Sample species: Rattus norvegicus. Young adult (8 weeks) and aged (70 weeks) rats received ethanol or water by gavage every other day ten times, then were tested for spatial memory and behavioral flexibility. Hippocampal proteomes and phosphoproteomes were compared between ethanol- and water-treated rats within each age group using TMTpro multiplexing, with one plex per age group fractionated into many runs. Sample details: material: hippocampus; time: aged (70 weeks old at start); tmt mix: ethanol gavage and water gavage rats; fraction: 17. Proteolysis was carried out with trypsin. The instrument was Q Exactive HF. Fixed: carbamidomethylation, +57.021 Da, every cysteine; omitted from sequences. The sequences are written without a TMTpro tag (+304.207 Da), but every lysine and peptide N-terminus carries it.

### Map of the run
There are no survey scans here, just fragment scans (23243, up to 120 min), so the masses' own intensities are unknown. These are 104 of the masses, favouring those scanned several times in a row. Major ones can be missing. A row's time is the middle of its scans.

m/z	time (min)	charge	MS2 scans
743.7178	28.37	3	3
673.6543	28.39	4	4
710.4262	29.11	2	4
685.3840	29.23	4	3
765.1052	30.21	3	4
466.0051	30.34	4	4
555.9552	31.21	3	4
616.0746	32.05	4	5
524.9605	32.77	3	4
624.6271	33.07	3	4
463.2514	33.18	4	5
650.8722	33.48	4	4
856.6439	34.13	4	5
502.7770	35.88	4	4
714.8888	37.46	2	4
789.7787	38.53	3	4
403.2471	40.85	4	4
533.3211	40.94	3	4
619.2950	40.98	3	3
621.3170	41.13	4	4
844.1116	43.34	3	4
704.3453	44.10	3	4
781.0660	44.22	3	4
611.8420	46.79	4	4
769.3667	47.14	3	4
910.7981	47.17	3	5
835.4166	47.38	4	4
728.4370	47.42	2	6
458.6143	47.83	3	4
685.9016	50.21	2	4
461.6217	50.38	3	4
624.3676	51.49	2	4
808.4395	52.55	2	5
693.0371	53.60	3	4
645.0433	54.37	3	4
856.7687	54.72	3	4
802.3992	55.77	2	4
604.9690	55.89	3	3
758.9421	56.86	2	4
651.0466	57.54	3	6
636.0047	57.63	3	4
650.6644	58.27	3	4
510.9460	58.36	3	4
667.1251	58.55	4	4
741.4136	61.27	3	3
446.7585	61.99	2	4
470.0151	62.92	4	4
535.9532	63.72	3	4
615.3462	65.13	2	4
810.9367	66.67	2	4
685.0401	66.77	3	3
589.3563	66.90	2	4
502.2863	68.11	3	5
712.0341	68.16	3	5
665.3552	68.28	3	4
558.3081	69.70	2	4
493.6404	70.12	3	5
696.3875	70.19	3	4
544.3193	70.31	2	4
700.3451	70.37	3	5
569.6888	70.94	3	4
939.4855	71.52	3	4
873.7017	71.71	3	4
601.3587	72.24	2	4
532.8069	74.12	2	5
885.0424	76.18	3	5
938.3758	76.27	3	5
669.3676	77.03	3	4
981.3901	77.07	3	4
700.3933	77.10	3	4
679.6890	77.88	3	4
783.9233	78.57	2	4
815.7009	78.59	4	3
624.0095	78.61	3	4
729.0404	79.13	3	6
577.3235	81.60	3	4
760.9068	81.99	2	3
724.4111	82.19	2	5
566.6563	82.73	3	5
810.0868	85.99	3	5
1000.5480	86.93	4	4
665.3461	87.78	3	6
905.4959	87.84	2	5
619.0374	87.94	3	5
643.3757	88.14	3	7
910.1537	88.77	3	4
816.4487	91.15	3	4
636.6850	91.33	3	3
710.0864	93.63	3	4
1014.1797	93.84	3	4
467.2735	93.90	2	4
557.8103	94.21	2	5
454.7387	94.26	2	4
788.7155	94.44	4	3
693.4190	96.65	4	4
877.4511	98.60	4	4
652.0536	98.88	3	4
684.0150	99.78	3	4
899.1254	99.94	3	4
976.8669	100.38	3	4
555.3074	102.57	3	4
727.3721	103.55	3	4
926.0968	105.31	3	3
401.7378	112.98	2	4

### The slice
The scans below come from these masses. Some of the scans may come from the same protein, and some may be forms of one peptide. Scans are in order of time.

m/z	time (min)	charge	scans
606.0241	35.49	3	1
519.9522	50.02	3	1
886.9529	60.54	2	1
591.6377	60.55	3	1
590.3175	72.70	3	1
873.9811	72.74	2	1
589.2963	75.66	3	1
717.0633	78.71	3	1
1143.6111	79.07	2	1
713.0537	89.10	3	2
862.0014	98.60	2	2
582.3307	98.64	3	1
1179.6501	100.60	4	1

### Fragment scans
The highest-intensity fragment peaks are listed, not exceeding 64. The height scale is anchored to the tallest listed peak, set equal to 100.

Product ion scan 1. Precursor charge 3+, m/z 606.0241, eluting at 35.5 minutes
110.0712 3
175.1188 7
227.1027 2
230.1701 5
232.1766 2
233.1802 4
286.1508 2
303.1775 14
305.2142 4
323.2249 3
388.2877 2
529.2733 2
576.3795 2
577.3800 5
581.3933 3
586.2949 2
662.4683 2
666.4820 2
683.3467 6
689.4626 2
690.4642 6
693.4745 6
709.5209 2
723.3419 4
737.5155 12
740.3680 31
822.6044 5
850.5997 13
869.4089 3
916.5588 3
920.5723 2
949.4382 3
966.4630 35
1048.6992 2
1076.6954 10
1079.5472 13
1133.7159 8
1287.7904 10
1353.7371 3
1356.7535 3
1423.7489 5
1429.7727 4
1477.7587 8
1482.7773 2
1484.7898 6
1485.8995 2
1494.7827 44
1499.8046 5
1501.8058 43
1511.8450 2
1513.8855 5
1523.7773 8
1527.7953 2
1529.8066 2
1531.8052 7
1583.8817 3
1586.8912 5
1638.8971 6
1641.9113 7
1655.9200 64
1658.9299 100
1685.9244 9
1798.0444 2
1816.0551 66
Rank 1: KLPEGPGPEQR
Confidence in the match: secure, 99%
What each peak is: 175.1188: y(1)+ | 286.1508: y(2)-NH3+ | 303.1775: y(2)+ | 305.2142: cleaved tag | 529.2733: y(4)+ | 586.2949: y(5)+ | 683.3467: y(6)+ | 709.5209: a(1)+ | 723.3419: y(7)-NH3+ | 737.5155: b(1)+ | 740.3680: y(7)+ | 822.6044: a(2)+ | 850.5997: b(2)+ | 869.4089: y(8)+ | 949.4382: y(9)-NH3+ | 966.4630: y(9)+ | 1048.6992: a(4)+ | 1076.6954: b(4)+ | 1079.5472: y(10)+ | 1133.7159: b(5)+ | 1287.7904: b(7)+ | 1485.8995: a(9)+ | 1513.8855: b(9)+ | 1816.0551: precursor+

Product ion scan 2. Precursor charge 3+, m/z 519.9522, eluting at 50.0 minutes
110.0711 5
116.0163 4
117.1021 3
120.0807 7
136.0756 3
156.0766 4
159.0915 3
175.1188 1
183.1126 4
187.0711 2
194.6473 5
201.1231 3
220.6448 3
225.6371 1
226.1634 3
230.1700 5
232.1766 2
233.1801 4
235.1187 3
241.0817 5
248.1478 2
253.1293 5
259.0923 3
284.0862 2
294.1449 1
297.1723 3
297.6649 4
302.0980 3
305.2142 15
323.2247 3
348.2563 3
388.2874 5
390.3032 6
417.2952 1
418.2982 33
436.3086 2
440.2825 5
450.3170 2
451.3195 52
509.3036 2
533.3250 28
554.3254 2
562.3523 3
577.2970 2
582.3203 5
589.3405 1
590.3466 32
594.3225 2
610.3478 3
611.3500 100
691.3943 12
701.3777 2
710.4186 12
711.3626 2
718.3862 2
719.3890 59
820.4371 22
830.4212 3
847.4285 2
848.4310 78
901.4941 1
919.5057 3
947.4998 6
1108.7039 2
Rank 1: LDGEEVCK
Confidence in the match: secure, 99%
What each peak is: 187.0711: int(GE) | 226.1634: y(1)++ | 241.0817: int(EE-H2O) | 259.0923: int(EE) | 284.0862: int(DGE-H2O) | 297.6649: y(2)-NH3++ | 302.0980: int(DGE) | 305.2142: cleaved tag | 390.3032: a(1)+ | 418.2982: b(1)+ | 451.3195: y(1)+ | 533.3250: b(2)+ | 562.3523: a(3)+ | 590.3466: b(3)+ | 594.3225: y(2)-NH3+ | 611.3500: y(2)+ | 691.3943: a(4)+ | 701.3777: b(4)-H2O+ | 710.4186: y(3)+ | 719.3890: b(4)+ | 820.4371: a(5)+ | 830.4212: b(5)-H2O+ | 848.4310: b(5)+ | 919.5057: a(6)+ | 947.4998: b(6)+

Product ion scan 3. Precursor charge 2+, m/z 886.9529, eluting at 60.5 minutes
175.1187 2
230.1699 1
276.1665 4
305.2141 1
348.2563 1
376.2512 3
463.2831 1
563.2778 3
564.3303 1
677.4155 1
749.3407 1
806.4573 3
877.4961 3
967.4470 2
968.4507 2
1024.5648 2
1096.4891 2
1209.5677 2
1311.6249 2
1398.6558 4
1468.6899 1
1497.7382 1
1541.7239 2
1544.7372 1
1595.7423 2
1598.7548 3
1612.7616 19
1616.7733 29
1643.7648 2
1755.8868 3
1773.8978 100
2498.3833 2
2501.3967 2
Rank 1: ASTLEAFGESAETR
Confidence in the match: secure, 99%
What each peak is: 175.1187: y(1)+ | 276.1665: y(2)+ | 305.2141: cleaved tag | 348.2563: a(1)+ | 376.2512: b(1)+ | 463.2831: b(2)+ | 563.2778: y(5)+ | 564.3303: b(3)+ | 677.4155: b(4)+ | 749.3407: y(7)+ | 806.4573: b(5)+ | 877.4961: b(6)+ | 967.4470: y(9)+ | 1024.5648: b(7)+ | 1096.4891: y(10)+ | 1209.5677: y(11)+ | 1497.7382: b(12)+

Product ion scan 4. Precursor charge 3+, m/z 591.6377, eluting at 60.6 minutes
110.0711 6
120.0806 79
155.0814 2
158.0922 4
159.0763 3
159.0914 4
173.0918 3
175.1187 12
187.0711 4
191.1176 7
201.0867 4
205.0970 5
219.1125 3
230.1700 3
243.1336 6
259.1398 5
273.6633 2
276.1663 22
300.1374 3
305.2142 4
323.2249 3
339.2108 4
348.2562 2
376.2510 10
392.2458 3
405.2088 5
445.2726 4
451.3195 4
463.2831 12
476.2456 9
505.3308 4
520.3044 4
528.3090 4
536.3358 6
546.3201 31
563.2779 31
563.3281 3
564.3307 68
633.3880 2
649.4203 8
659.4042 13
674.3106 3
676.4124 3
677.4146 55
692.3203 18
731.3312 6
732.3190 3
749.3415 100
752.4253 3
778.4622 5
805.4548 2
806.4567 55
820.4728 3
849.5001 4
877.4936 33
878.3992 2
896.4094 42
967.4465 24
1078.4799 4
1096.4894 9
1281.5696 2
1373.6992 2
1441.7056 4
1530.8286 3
The same neutral mass as scan 3, in a different charge state and at about the same time. Shared peaks include that scan's b(5)+, b(6)+, y(1)+, y(2)+, y(5)+, y(7)+, y(9)+ and y(10)+.
Rank 1: ASTLEAFGESAETR
Confidence in the match: secure, 99%
What each peak is: 120.0806: immonium F | 158.0922: y(1)-NH3+ | 159.0763: int(SA) | 173.0918: int(EA-CO) | 175.1187: y(1)+ | 187.0711: int(GE) | 191.1176: int(AF-CO) | 201.0867: int(EA) | 205.0970: int(FG) | 219.1125: int(AF) | 243.1336: int(LE) | 259.1398: y(2)-NH3+ | 276.1663: y(2)+ | 305.2142: cleaved tag | 348.2562: a(1)+ | 376.2510: b(1)+ | 405.2088: y(3)+ | 445.2726: b(2)-H2O+ | 463.2831: b(2)+ | 476.2456: y(4)+ | 536.3358: a(3)+ | 546.3201: b(3)-H2O+ | 563.2779: y(5)+ | 564.3307: b(3)+ | 649.4203: a(4)+ | 659.4042: b(4)-H2O+ | 674.3106: y(6)-H2O+ | 677.4146: b(4)+ | 692.3203: y(6)+ | 731.3312: y(7)-H2O+ | 732.3190: y(7)-NH3+ | 749.3415: y(7)+ | 778.4622: a(5)+ | 806.4567: b(5)+ | 849.5001: a(6)+ | 877.4936: b(6)+ | 878.3992: y(8)-H2O+ | 896.4094: y(8)+ | 967.4465: y(9)+ | 1078.4799: y(10)-H2O+ | 1096.4894: y(10)+

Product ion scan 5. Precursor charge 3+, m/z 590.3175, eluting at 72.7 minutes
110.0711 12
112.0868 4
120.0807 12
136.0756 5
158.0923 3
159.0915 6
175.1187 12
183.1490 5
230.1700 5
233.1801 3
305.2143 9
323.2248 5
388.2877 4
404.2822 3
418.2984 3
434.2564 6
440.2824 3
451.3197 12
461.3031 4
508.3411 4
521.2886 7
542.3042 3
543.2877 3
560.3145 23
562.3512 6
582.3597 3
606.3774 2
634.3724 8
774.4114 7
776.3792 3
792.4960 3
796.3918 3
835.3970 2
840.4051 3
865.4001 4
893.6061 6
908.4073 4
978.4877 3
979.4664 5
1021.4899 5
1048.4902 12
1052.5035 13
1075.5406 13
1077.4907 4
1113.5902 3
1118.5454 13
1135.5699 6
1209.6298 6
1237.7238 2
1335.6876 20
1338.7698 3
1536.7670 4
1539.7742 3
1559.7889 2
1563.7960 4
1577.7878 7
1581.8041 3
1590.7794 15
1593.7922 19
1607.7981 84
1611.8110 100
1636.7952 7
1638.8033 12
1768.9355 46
Rank 1: ESLPIEVDQLSGR, carrying a sodium ion in place of a proton (+21.982 Da) at an undetermined site
Confidence in the match: probable, 90%
What each peak is: 112.0868: immonium R-NH3 | 158.0923: y(1)-NH3+ | 175.1187: y(1)+ | 305.2143: cleaved tag | 434.2564: b(1)+ | 521.2886: b(2)+ | 542.3042: y(5)-H2O+ | 543.2877: y(5)-NH3+ | 560.3145: y(5)+ | 606.3774: a(3)+ | 634.3724: b(3)+ | 774.4114: y(7)+ | 908.4073: y(8)-NH3+ | 1021.4899: y(9)-NH3+ | 1118.5454: y(10)-NH3+ | 1135.5699: y(10)+ | 1209.6298: b(8)+ | 1335.6876: y(12)+ | 1577.7878: b(12)-NH3+ | 1768.9355: precursor+

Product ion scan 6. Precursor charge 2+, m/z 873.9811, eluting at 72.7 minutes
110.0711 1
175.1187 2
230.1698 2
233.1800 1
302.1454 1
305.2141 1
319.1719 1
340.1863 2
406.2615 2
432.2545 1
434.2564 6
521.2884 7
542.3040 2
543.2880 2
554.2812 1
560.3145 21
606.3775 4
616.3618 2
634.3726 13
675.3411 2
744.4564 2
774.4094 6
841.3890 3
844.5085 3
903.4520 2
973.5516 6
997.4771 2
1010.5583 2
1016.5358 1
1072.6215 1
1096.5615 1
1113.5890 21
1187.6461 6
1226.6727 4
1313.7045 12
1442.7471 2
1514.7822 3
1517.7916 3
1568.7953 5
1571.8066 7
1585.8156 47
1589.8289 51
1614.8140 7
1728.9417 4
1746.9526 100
Against scan 5, the neutral mass is about 21.98 Da lighter. The peaks in common include that scan's b(1)+, b(2)+, b(3)+, y(1)+, y(5)+ and y(7)+. Moved by the same mass: that scan's b(8)+ to 1187.6461, y(10)+ to 1113.5890, y(12)+ to 1313.7045.
Rank 1: ESLPIEVDQLSGR
Confidence in the match: secure, 99%
What each peak is: 175.1187: y(1)+ | 302.1454: y(3)-NH3+ | 305.2141: cleaved tag | 319.1719: y(3)+ | 340.1863: int(PIE) | 406.2615: a(1)+ | 432.2545: y(4)+ | 434.2564: b(1)+ | 521.2884: b(2)+ | 542.3040: y(5)-H2O+ | 543.2880: y(5)-NH3+ | 554.2812: int(PIEVD) | 560.3145: y(5)+ | 606.3775: a(3)+ | 616.3618: b(3)-H2O+ | 634.3726: b(3)+ | 675.3411: y(6)+ | 774.4094: y(7)+ | 844.5085: b(5)+ | 903.4520: y(8)+ | 973.5516: b(6)+ | 1016.5358: y(9)+ | 1072.6215: b(7)+ | 1096.5615: y(10)-NH3+ | 1113.5890: y(10)+ | 1187.6461: b(8)+ | 1226.6727: y(11)+ | 1313.7045: y(12)+ | 1746.9526: precursor+

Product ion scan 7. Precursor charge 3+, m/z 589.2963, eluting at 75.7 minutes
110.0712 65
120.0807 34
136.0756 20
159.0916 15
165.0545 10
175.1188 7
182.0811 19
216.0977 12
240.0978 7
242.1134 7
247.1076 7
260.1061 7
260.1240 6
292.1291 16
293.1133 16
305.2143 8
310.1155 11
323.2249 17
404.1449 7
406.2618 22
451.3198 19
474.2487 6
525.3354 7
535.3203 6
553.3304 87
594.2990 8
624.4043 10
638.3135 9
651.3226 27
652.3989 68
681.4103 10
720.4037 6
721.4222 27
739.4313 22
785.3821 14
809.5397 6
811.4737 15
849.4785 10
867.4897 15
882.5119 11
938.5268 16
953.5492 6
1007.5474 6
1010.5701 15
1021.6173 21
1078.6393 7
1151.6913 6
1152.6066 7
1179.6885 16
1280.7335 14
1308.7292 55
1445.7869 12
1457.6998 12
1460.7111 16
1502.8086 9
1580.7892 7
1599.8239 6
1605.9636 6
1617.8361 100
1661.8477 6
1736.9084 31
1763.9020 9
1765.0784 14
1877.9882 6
Rank 1: TFVSQASATMQQY
Confidence in the match: secure, 99%
What each peak is: 120.0807: immonium F | 136.0756: immonium Y | 182.0811: y(1)+ | 242.1134: int(SAT-H2O) | 260.1240: int(SAT) | 292.1291: y(2)-H2O+ | 293.1133: y(2)-NH3+ | 305.2143: cleaved tag | 406.2618: b(1)+ | 525.3354: a(2)+ | 535.3203: b(2)-H2O+ | 553.3304: b(2)+ | 624.4043: a(3)+ | 652.3989: b(3)+ | 721.4222: b(4)-H2O+ | 739.4313: b(4)+ | 849.4785: b(5)-H2O+ | 867.4897: b(5)+ | 938.5268: b(6)+ | 1007.5474: b(7)-H2O+

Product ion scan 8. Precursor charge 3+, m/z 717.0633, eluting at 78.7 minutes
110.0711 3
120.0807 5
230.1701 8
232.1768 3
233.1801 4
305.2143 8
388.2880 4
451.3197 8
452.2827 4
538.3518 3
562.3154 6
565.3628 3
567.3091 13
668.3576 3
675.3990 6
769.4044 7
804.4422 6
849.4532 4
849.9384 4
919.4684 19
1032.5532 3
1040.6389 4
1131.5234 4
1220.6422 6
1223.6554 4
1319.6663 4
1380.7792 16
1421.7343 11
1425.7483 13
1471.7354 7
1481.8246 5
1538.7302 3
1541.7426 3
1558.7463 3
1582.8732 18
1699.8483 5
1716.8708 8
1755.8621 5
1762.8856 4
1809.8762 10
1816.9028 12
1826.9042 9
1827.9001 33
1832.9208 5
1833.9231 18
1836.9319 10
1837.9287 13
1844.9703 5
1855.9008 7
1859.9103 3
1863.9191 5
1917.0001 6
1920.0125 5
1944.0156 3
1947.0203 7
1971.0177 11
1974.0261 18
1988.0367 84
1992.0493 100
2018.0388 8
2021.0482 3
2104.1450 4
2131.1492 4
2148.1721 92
Rank 1: FDTTPNELVQLNK and a sodium ion in place of a proton (+21.982 Da), position not fixed by the fragments
Confidence in the match: uncertain, 40%
What each peak is: 120.0807: immonium F | 305.2143: cleaved tag | 451.3197: y(1)+ | 452.2827: b(1)+ | 565.3628: y(2)+ | 567.3091: b(2)+ | 668.3576: b(3)+ | 769.4044: b(4)+ | 849.4532: y(12)++ | 1131.5234: b(7)+ | 1380.7792: y(9)+ | 1471.7354: b(10)+ | 1481.8246: y(10)+ | 1582.8732: y(11)+

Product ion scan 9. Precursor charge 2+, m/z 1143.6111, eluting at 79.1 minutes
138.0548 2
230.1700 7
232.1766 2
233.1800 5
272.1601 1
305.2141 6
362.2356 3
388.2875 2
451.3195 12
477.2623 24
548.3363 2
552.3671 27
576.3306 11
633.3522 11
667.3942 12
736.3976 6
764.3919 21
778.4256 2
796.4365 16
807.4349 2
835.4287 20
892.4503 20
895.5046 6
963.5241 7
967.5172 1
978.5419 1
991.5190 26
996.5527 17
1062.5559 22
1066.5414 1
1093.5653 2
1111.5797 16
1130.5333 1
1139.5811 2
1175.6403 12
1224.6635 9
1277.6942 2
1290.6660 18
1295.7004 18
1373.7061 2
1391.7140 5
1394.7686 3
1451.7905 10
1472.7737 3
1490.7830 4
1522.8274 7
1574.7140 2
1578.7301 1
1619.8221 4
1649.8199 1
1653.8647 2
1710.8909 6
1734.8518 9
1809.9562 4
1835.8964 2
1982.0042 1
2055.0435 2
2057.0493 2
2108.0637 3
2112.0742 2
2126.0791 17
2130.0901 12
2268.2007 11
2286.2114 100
Rank 1: GDVGMAGVAIDTVEDTK
Confidence in the match: secure, 99%
What each peak is: 305.2141: cleaved tag | 362.2356: b(1)+ | 451.3195: y(1)+ | 477.2623: b(2)+ | 548.3363: a(3)+ | 552.3671: y(2)+ | 576.3306: b(3)+ | 633.3522: b(4)+ | 667.3942: y(3)+ | 736.3976: a(5)+ | 764.3919: b(5)+ | 778.4256: y(4)-H2O+ | 796.4365: y(4)+ | 807.4349: a(6)+ | 835.4287: b(6)+ | 892.4503: b(7)+ | 895.5046: y(5)+ | 963.5241: a(8)+ | 978.5419: y(6)-H2O+ | 991.5190: b(8)+ | 996.5527: y(6)+ | 1062.5559: b(9)+ | 1093.5653: y(7)-H2O+ | 1111.5797: y(7)+ | 1175.6403: b(10)+ | 1224.6635: y(8)+ | 1277.6942: y(9)-H2O+ | 1290.6660: b(11)+ | 1295.7004: y(9)+ | 1373.7061: b(12)-H2O+ | 1391.7140: b(12)+ | 1394.7686: y(10)+ | 1451.7905: y(11)+ | 1472.7737: b(13)-H2O+ | 1490.7830: b(13)+ | 1522.8274: y(12)+ | 1619.8221: b(14)+ | 1653.8647: y(13)+ | 1710.8909: y(14)+ | 1734.8518: b(15)+ | 1809.9562: y(15)+ | 1835.8964: b(16)+ | 2286.2114: precursor+

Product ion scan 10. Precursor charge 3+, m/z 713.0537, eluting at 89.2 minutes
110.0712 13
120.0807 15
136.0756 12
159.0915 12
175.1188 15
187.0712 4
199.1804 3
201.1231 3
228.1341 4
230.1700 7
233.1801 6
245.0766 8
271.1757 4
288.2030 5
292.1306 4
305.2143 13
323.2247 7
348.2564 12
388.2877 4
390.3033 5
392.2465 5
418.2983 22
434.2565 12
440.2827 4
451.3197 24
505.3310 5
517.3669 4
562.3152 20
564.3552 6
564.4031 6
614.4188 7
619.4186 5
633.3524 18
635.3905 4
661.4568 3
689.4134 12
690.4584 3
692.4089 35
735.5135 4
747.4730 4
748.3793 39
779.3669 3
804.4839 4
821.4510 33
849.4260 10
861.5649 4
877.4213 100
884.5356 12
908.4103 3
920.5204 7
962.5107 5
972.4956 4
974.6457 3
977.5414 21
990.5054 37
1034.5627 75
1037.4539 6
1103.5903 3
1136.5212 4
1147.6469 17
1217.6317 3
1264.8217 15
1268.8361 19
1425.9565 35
Rank 1: EQADELLGGVEGAYILR
Confidence in the match: secure, 99%
What each peak is: 136.0756: immonium Y | 175.1188: y(1)+ | 187.0712: int(AD) | 228.1341: int(LGG) | 245.0766: int(DE) | 271.1757: y(2)-NH3+ | 288.2030: y(2)+ | 292.1306: int(GAY) | 305.2143: cleaved tag | 434.2565: b(1)+ | 562.3152: b(2)+ | 564.3552: y(4)+ | 633.3524: b(3)+ | 635.3905: y(5)+ | 692.4089: y(6)+ | 748.3793: b(4)+ | 821.4510: y(7)+ | 849.4260: a(5)+ | 877.4213: b(5)+ | 920.5204: y(8)+ | 962.5107: a(6)+ | 972.4956: b(6)-H2O+ | 977.5414: y(9)+ | 990.5054: b(6)+ | 1034.5627: y(10)+ | 1103.5903: b(7)+ | 1147.6469: y(11)+ | 1217.6317: b(9)+

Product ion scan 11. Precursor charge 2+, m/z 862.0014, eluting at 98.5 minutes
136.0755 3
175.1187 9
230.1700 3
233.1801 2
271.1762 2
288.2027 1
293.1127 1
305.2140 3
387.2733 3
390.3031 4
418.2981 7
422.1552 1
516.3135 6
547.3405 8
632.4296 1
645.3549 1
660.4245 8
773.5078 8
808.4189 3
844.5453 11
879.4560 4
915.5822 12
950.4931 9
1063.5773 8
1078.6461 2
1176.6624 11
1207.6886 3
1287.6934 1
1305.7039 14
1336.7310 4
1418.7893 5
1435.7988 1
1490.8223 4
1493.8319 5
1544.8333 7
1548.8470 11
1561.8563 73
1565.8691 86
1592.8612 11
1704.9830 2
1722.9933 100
Rank 1: LELLAAYEEVIR
Confidence in the match: secure, 99%
What each peak is: 136.0755: immonium Y | 175.1187: y(1)+ | 271.1762: y(2)-NH3+ | 288.2027: y(2)+ | 305.2140: cleaved tag | 387.2733: y(3)+ | 390.3031: a(1)+ | 418.2981: b(1)+ | 422.1552: int(YEE) | 516.3135: y(4)+ | 547.3405: b(2)+ | 632.4296: a(3)+ | 645.3549: y(5)+ | 660.4245: b(3)+ | 773.5078: b(4)+ | 808.4189: y(6)+ | 844.5453: b(5)+ | 879.4560: y(7)+ | 915.5822: b(6)+ | 950.4931: y(8)+ | 1063.5773: y(9)+ | 1078.6461: b(7)+ | 1176.6624: y(10)+ | 1207.6886: b(8)+ | 1287.6934: y(11)-H2O+ | 1305.7039: y(11)+ | 1336.7310: b(9)+ | 1435.7988: b(10)+ | 1722.9933: precursor+

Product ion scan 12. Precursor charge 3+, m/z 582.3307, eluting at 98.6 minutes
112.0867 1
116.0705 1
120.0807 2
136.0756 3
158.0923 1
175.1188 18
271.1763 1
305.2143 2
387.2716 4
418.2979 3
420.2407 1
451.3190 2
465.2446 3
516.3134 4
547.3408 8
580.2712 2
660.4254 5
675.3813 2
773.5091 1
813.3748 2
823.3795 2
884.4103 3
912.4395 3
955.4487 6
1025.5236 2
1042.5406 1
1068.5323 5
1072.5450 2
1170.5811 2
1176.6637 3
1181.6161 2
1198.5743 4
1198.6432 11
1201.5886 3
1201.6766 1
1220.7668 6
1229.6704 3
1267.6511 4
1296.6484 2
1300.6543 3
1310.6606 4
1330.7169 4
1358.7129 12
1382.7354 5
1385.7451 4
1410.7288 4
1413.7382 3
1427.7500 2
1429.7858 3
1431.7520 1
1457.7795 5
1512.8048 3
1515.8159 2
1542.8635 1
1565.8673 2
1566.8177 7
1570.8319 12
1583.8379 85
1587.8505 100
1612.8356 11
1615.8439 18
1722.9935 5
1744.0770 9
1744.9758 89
Relative to scan 11, the neutral mass is about 21.98 Da heavier. The peaks in common include scan 11's b(1)+, b(2)+, b(3)+, b(4)+, y(1)+, y(3)+ and y(4)+. Shifted by that mass: scan 11's b(8)+ to 1229.6704, b(9)+ to 1358.7129, b(10)+ to 1457.7795, y(10)+ to 1198.6432.
Rank 1: LELLAAYEEVIR + a sodium ion in place of a proton (+21.982 Da) (site open)
Confidence in the match: probable, 90%
What each peak is: 112.0867: immonium R-NH3 | 136.0756: immonium Y | 158.0923: y(1)-NH3+ | 175.1188: y(1)+ | 271.1763: y(2)-NH3+ | 305.2143: cleaved tag | 387.2716: y(3)+ | 418.2979: b(1)+ | 516.3134: y(4)+ | 547.3408: b(2)+ | 660.4254: b(3)+ | 773.5091: b(4)+ | 813.3748: y(6)-NH3+ | 884.4103: y(7)-NH3+ | 955.4487: y(8)-NH3+ | 1068.5323: y(9)-NH3+ | 1181.6161: y(10)-NH3+ | 1198.6432: y(10)+ | 1201.6766: a(8)+ | 1229.6704: b(8)+ | 1310.6606: y(11)-NH3+ | 1330.7169: a(9)+ | 1358.7129: b(9)+ | 1429.7858: a(10)+ | 1457.7795: b(10)+ | 1744.9758: precursor+

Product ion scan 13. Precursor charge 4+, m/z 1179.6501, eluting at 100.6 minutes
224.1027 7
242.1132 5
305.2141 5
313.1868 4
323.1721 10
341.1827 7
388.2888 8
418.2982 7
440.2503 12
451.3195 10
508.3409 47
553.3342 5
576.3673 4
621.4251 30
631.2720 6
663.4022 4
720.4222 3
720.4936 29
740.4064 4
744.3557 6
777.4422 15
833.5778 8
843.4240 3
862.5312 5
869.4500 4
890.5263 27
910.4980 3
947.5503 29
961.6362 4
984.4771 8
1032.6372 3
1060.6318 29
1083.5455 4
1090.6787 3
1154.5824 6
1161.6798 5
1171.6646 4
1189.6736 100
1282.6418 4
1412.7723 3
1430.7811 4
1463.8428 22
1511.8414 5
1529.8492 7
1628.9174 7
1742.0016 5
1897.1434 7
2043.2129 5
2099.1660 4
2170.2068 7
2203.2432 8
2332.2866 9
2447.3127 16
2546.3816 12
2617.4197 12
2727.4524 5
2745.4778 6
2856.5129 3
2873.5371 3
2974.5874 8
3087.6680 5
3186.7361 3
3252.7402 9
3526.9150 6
Rank 1: IGTSGGIGLEPGSVVITQQAVDECFKPEFEQIVLGK
Confidence in the match: secure, 99%
What each peak is: 224.1027: int(PGS-H2O) | 242.1132: int(PGS) | 305.2141: cleaved tag | 341.1827: int(PGSV) | 418.2982: b(1)+ | 440.2503: int(PGSVV) | 451.3195: y(1)+ | 508.3409: y(2)+ | 553.3342: int(PGSVVI) | 576.3673: b(3)+ | 621.4251: y(3)+ | 631.2720: int(PEFEQ) | 663.4022: b(4)+ | 720.4222: b(5)+ | 720.4936: y(4)+ | 740.4064: int(CFK) | 744.3557: int(PEFEQI) | 777.4422: b(6)+ | 833.5778: y(5)+ | 862.5312: a(7)+ | 869.4500: int(ECFK) | 890.5263: b(7)+ | 947.5503: b(8)+ | 961.6362: y(6)+ | 1032.6372: a(9)+ | 1060.6318: b(9)+ | 1090.6787: y(7)+ | 1161.6798: a(10)+ | 1171.6646: b(10)-H2O+ | 1189.6736: b(10)+ | 1412.7723: b(13)-H2O+ | 1430.7811: b(13)+ | 1463.8428: y(10)+ | 1511.8414: b(14)-H2O+ | 1529.8492: b(14)+ | 1628.9174: b(15)+ | 1742.0016: b(16)+ | 2043.2129: y(12)+ | 2099.1660: b(19)+ | 2170.2068: b(20)+ | 2203.2432: y(13)+ | 2332.2866: y(14)+ | 2447.3127: y(15)+ | 2546.3816: y(16)+ | 2617.4197: y(17)+ | 2727.4524: y(18)-H2O+ | 2745.4778: y(18)+ | 2856.5129: y(19)-NH3+ | 2873.5371: y(19)+ | 2974.5874: y(20)+ | 3087.6680: y(21)+ | 3186.7361: y(22)+ | 3252.7402: b(26)+ | 3526.9150: y(26)+

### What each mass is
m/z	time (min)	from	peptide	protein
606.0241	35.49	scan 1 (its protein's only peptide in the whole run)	KLPEGPGPEQR	Arhgef11 (rests on one peptide)
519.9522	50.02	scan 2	LDGEEVCK	Dbn1
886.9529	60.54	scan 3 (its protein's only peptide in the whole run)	ASTLEAFGESAETR	Tbcd (rests on one peptide)
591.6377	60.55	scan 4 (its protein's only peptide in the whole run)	ASTLEAFGESAETR	Tbcd (rests on one peptide)
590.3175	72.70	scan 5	ESLPIEVDQLSGR, carrying a sodium ion in place of a proton (+21.982 Da) at an undetermined site	Oxr1
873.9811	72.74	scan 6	ESLPIEVDQLSGR	Oxr1
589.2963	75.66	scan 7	TFVSQASATMQQY	Oxr1
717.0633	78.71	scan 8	FDTTPNELVQLNK and a sodium ion in place of a proton (+21.982 Da), position not fixed by the fragments (only a guess)	Oxr1, if the peptide is right
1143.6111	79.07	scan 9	GDVGMAGVAIDTVEDTK	Mmut
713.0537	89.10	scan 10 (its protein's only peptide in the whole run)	EQADELLGGVEGAYILR	Chn2 (rests on one peptide)
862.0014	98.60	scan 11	LELLAAYEEVIR	Dbn1
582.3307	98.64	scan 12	LELLAAYEEVIR plus a sodium ion in place of a proton (+21.982 Da), site not determined	Dbn1
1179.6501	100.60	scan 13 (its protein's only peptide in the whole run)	IGTSGGIGLEPGSVVITQQAVDECFKPEFEQIVLGK	Upp1 (rests on one peptide)

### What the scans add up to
- Scans 2, 11 and 12: 2 peptides of Drebrin (Dbn1, Q07266). These scans cover residues 11-22 and 430-437 of its 707 residues.
- Scans 5, 6 and 7: 2 peptides of Oxidation resistance protein 1 (Oxr1, Q4V8B0). These scans cover residues 277-289 and 562-574 of its 839 residues. Scan 8 may belong here too.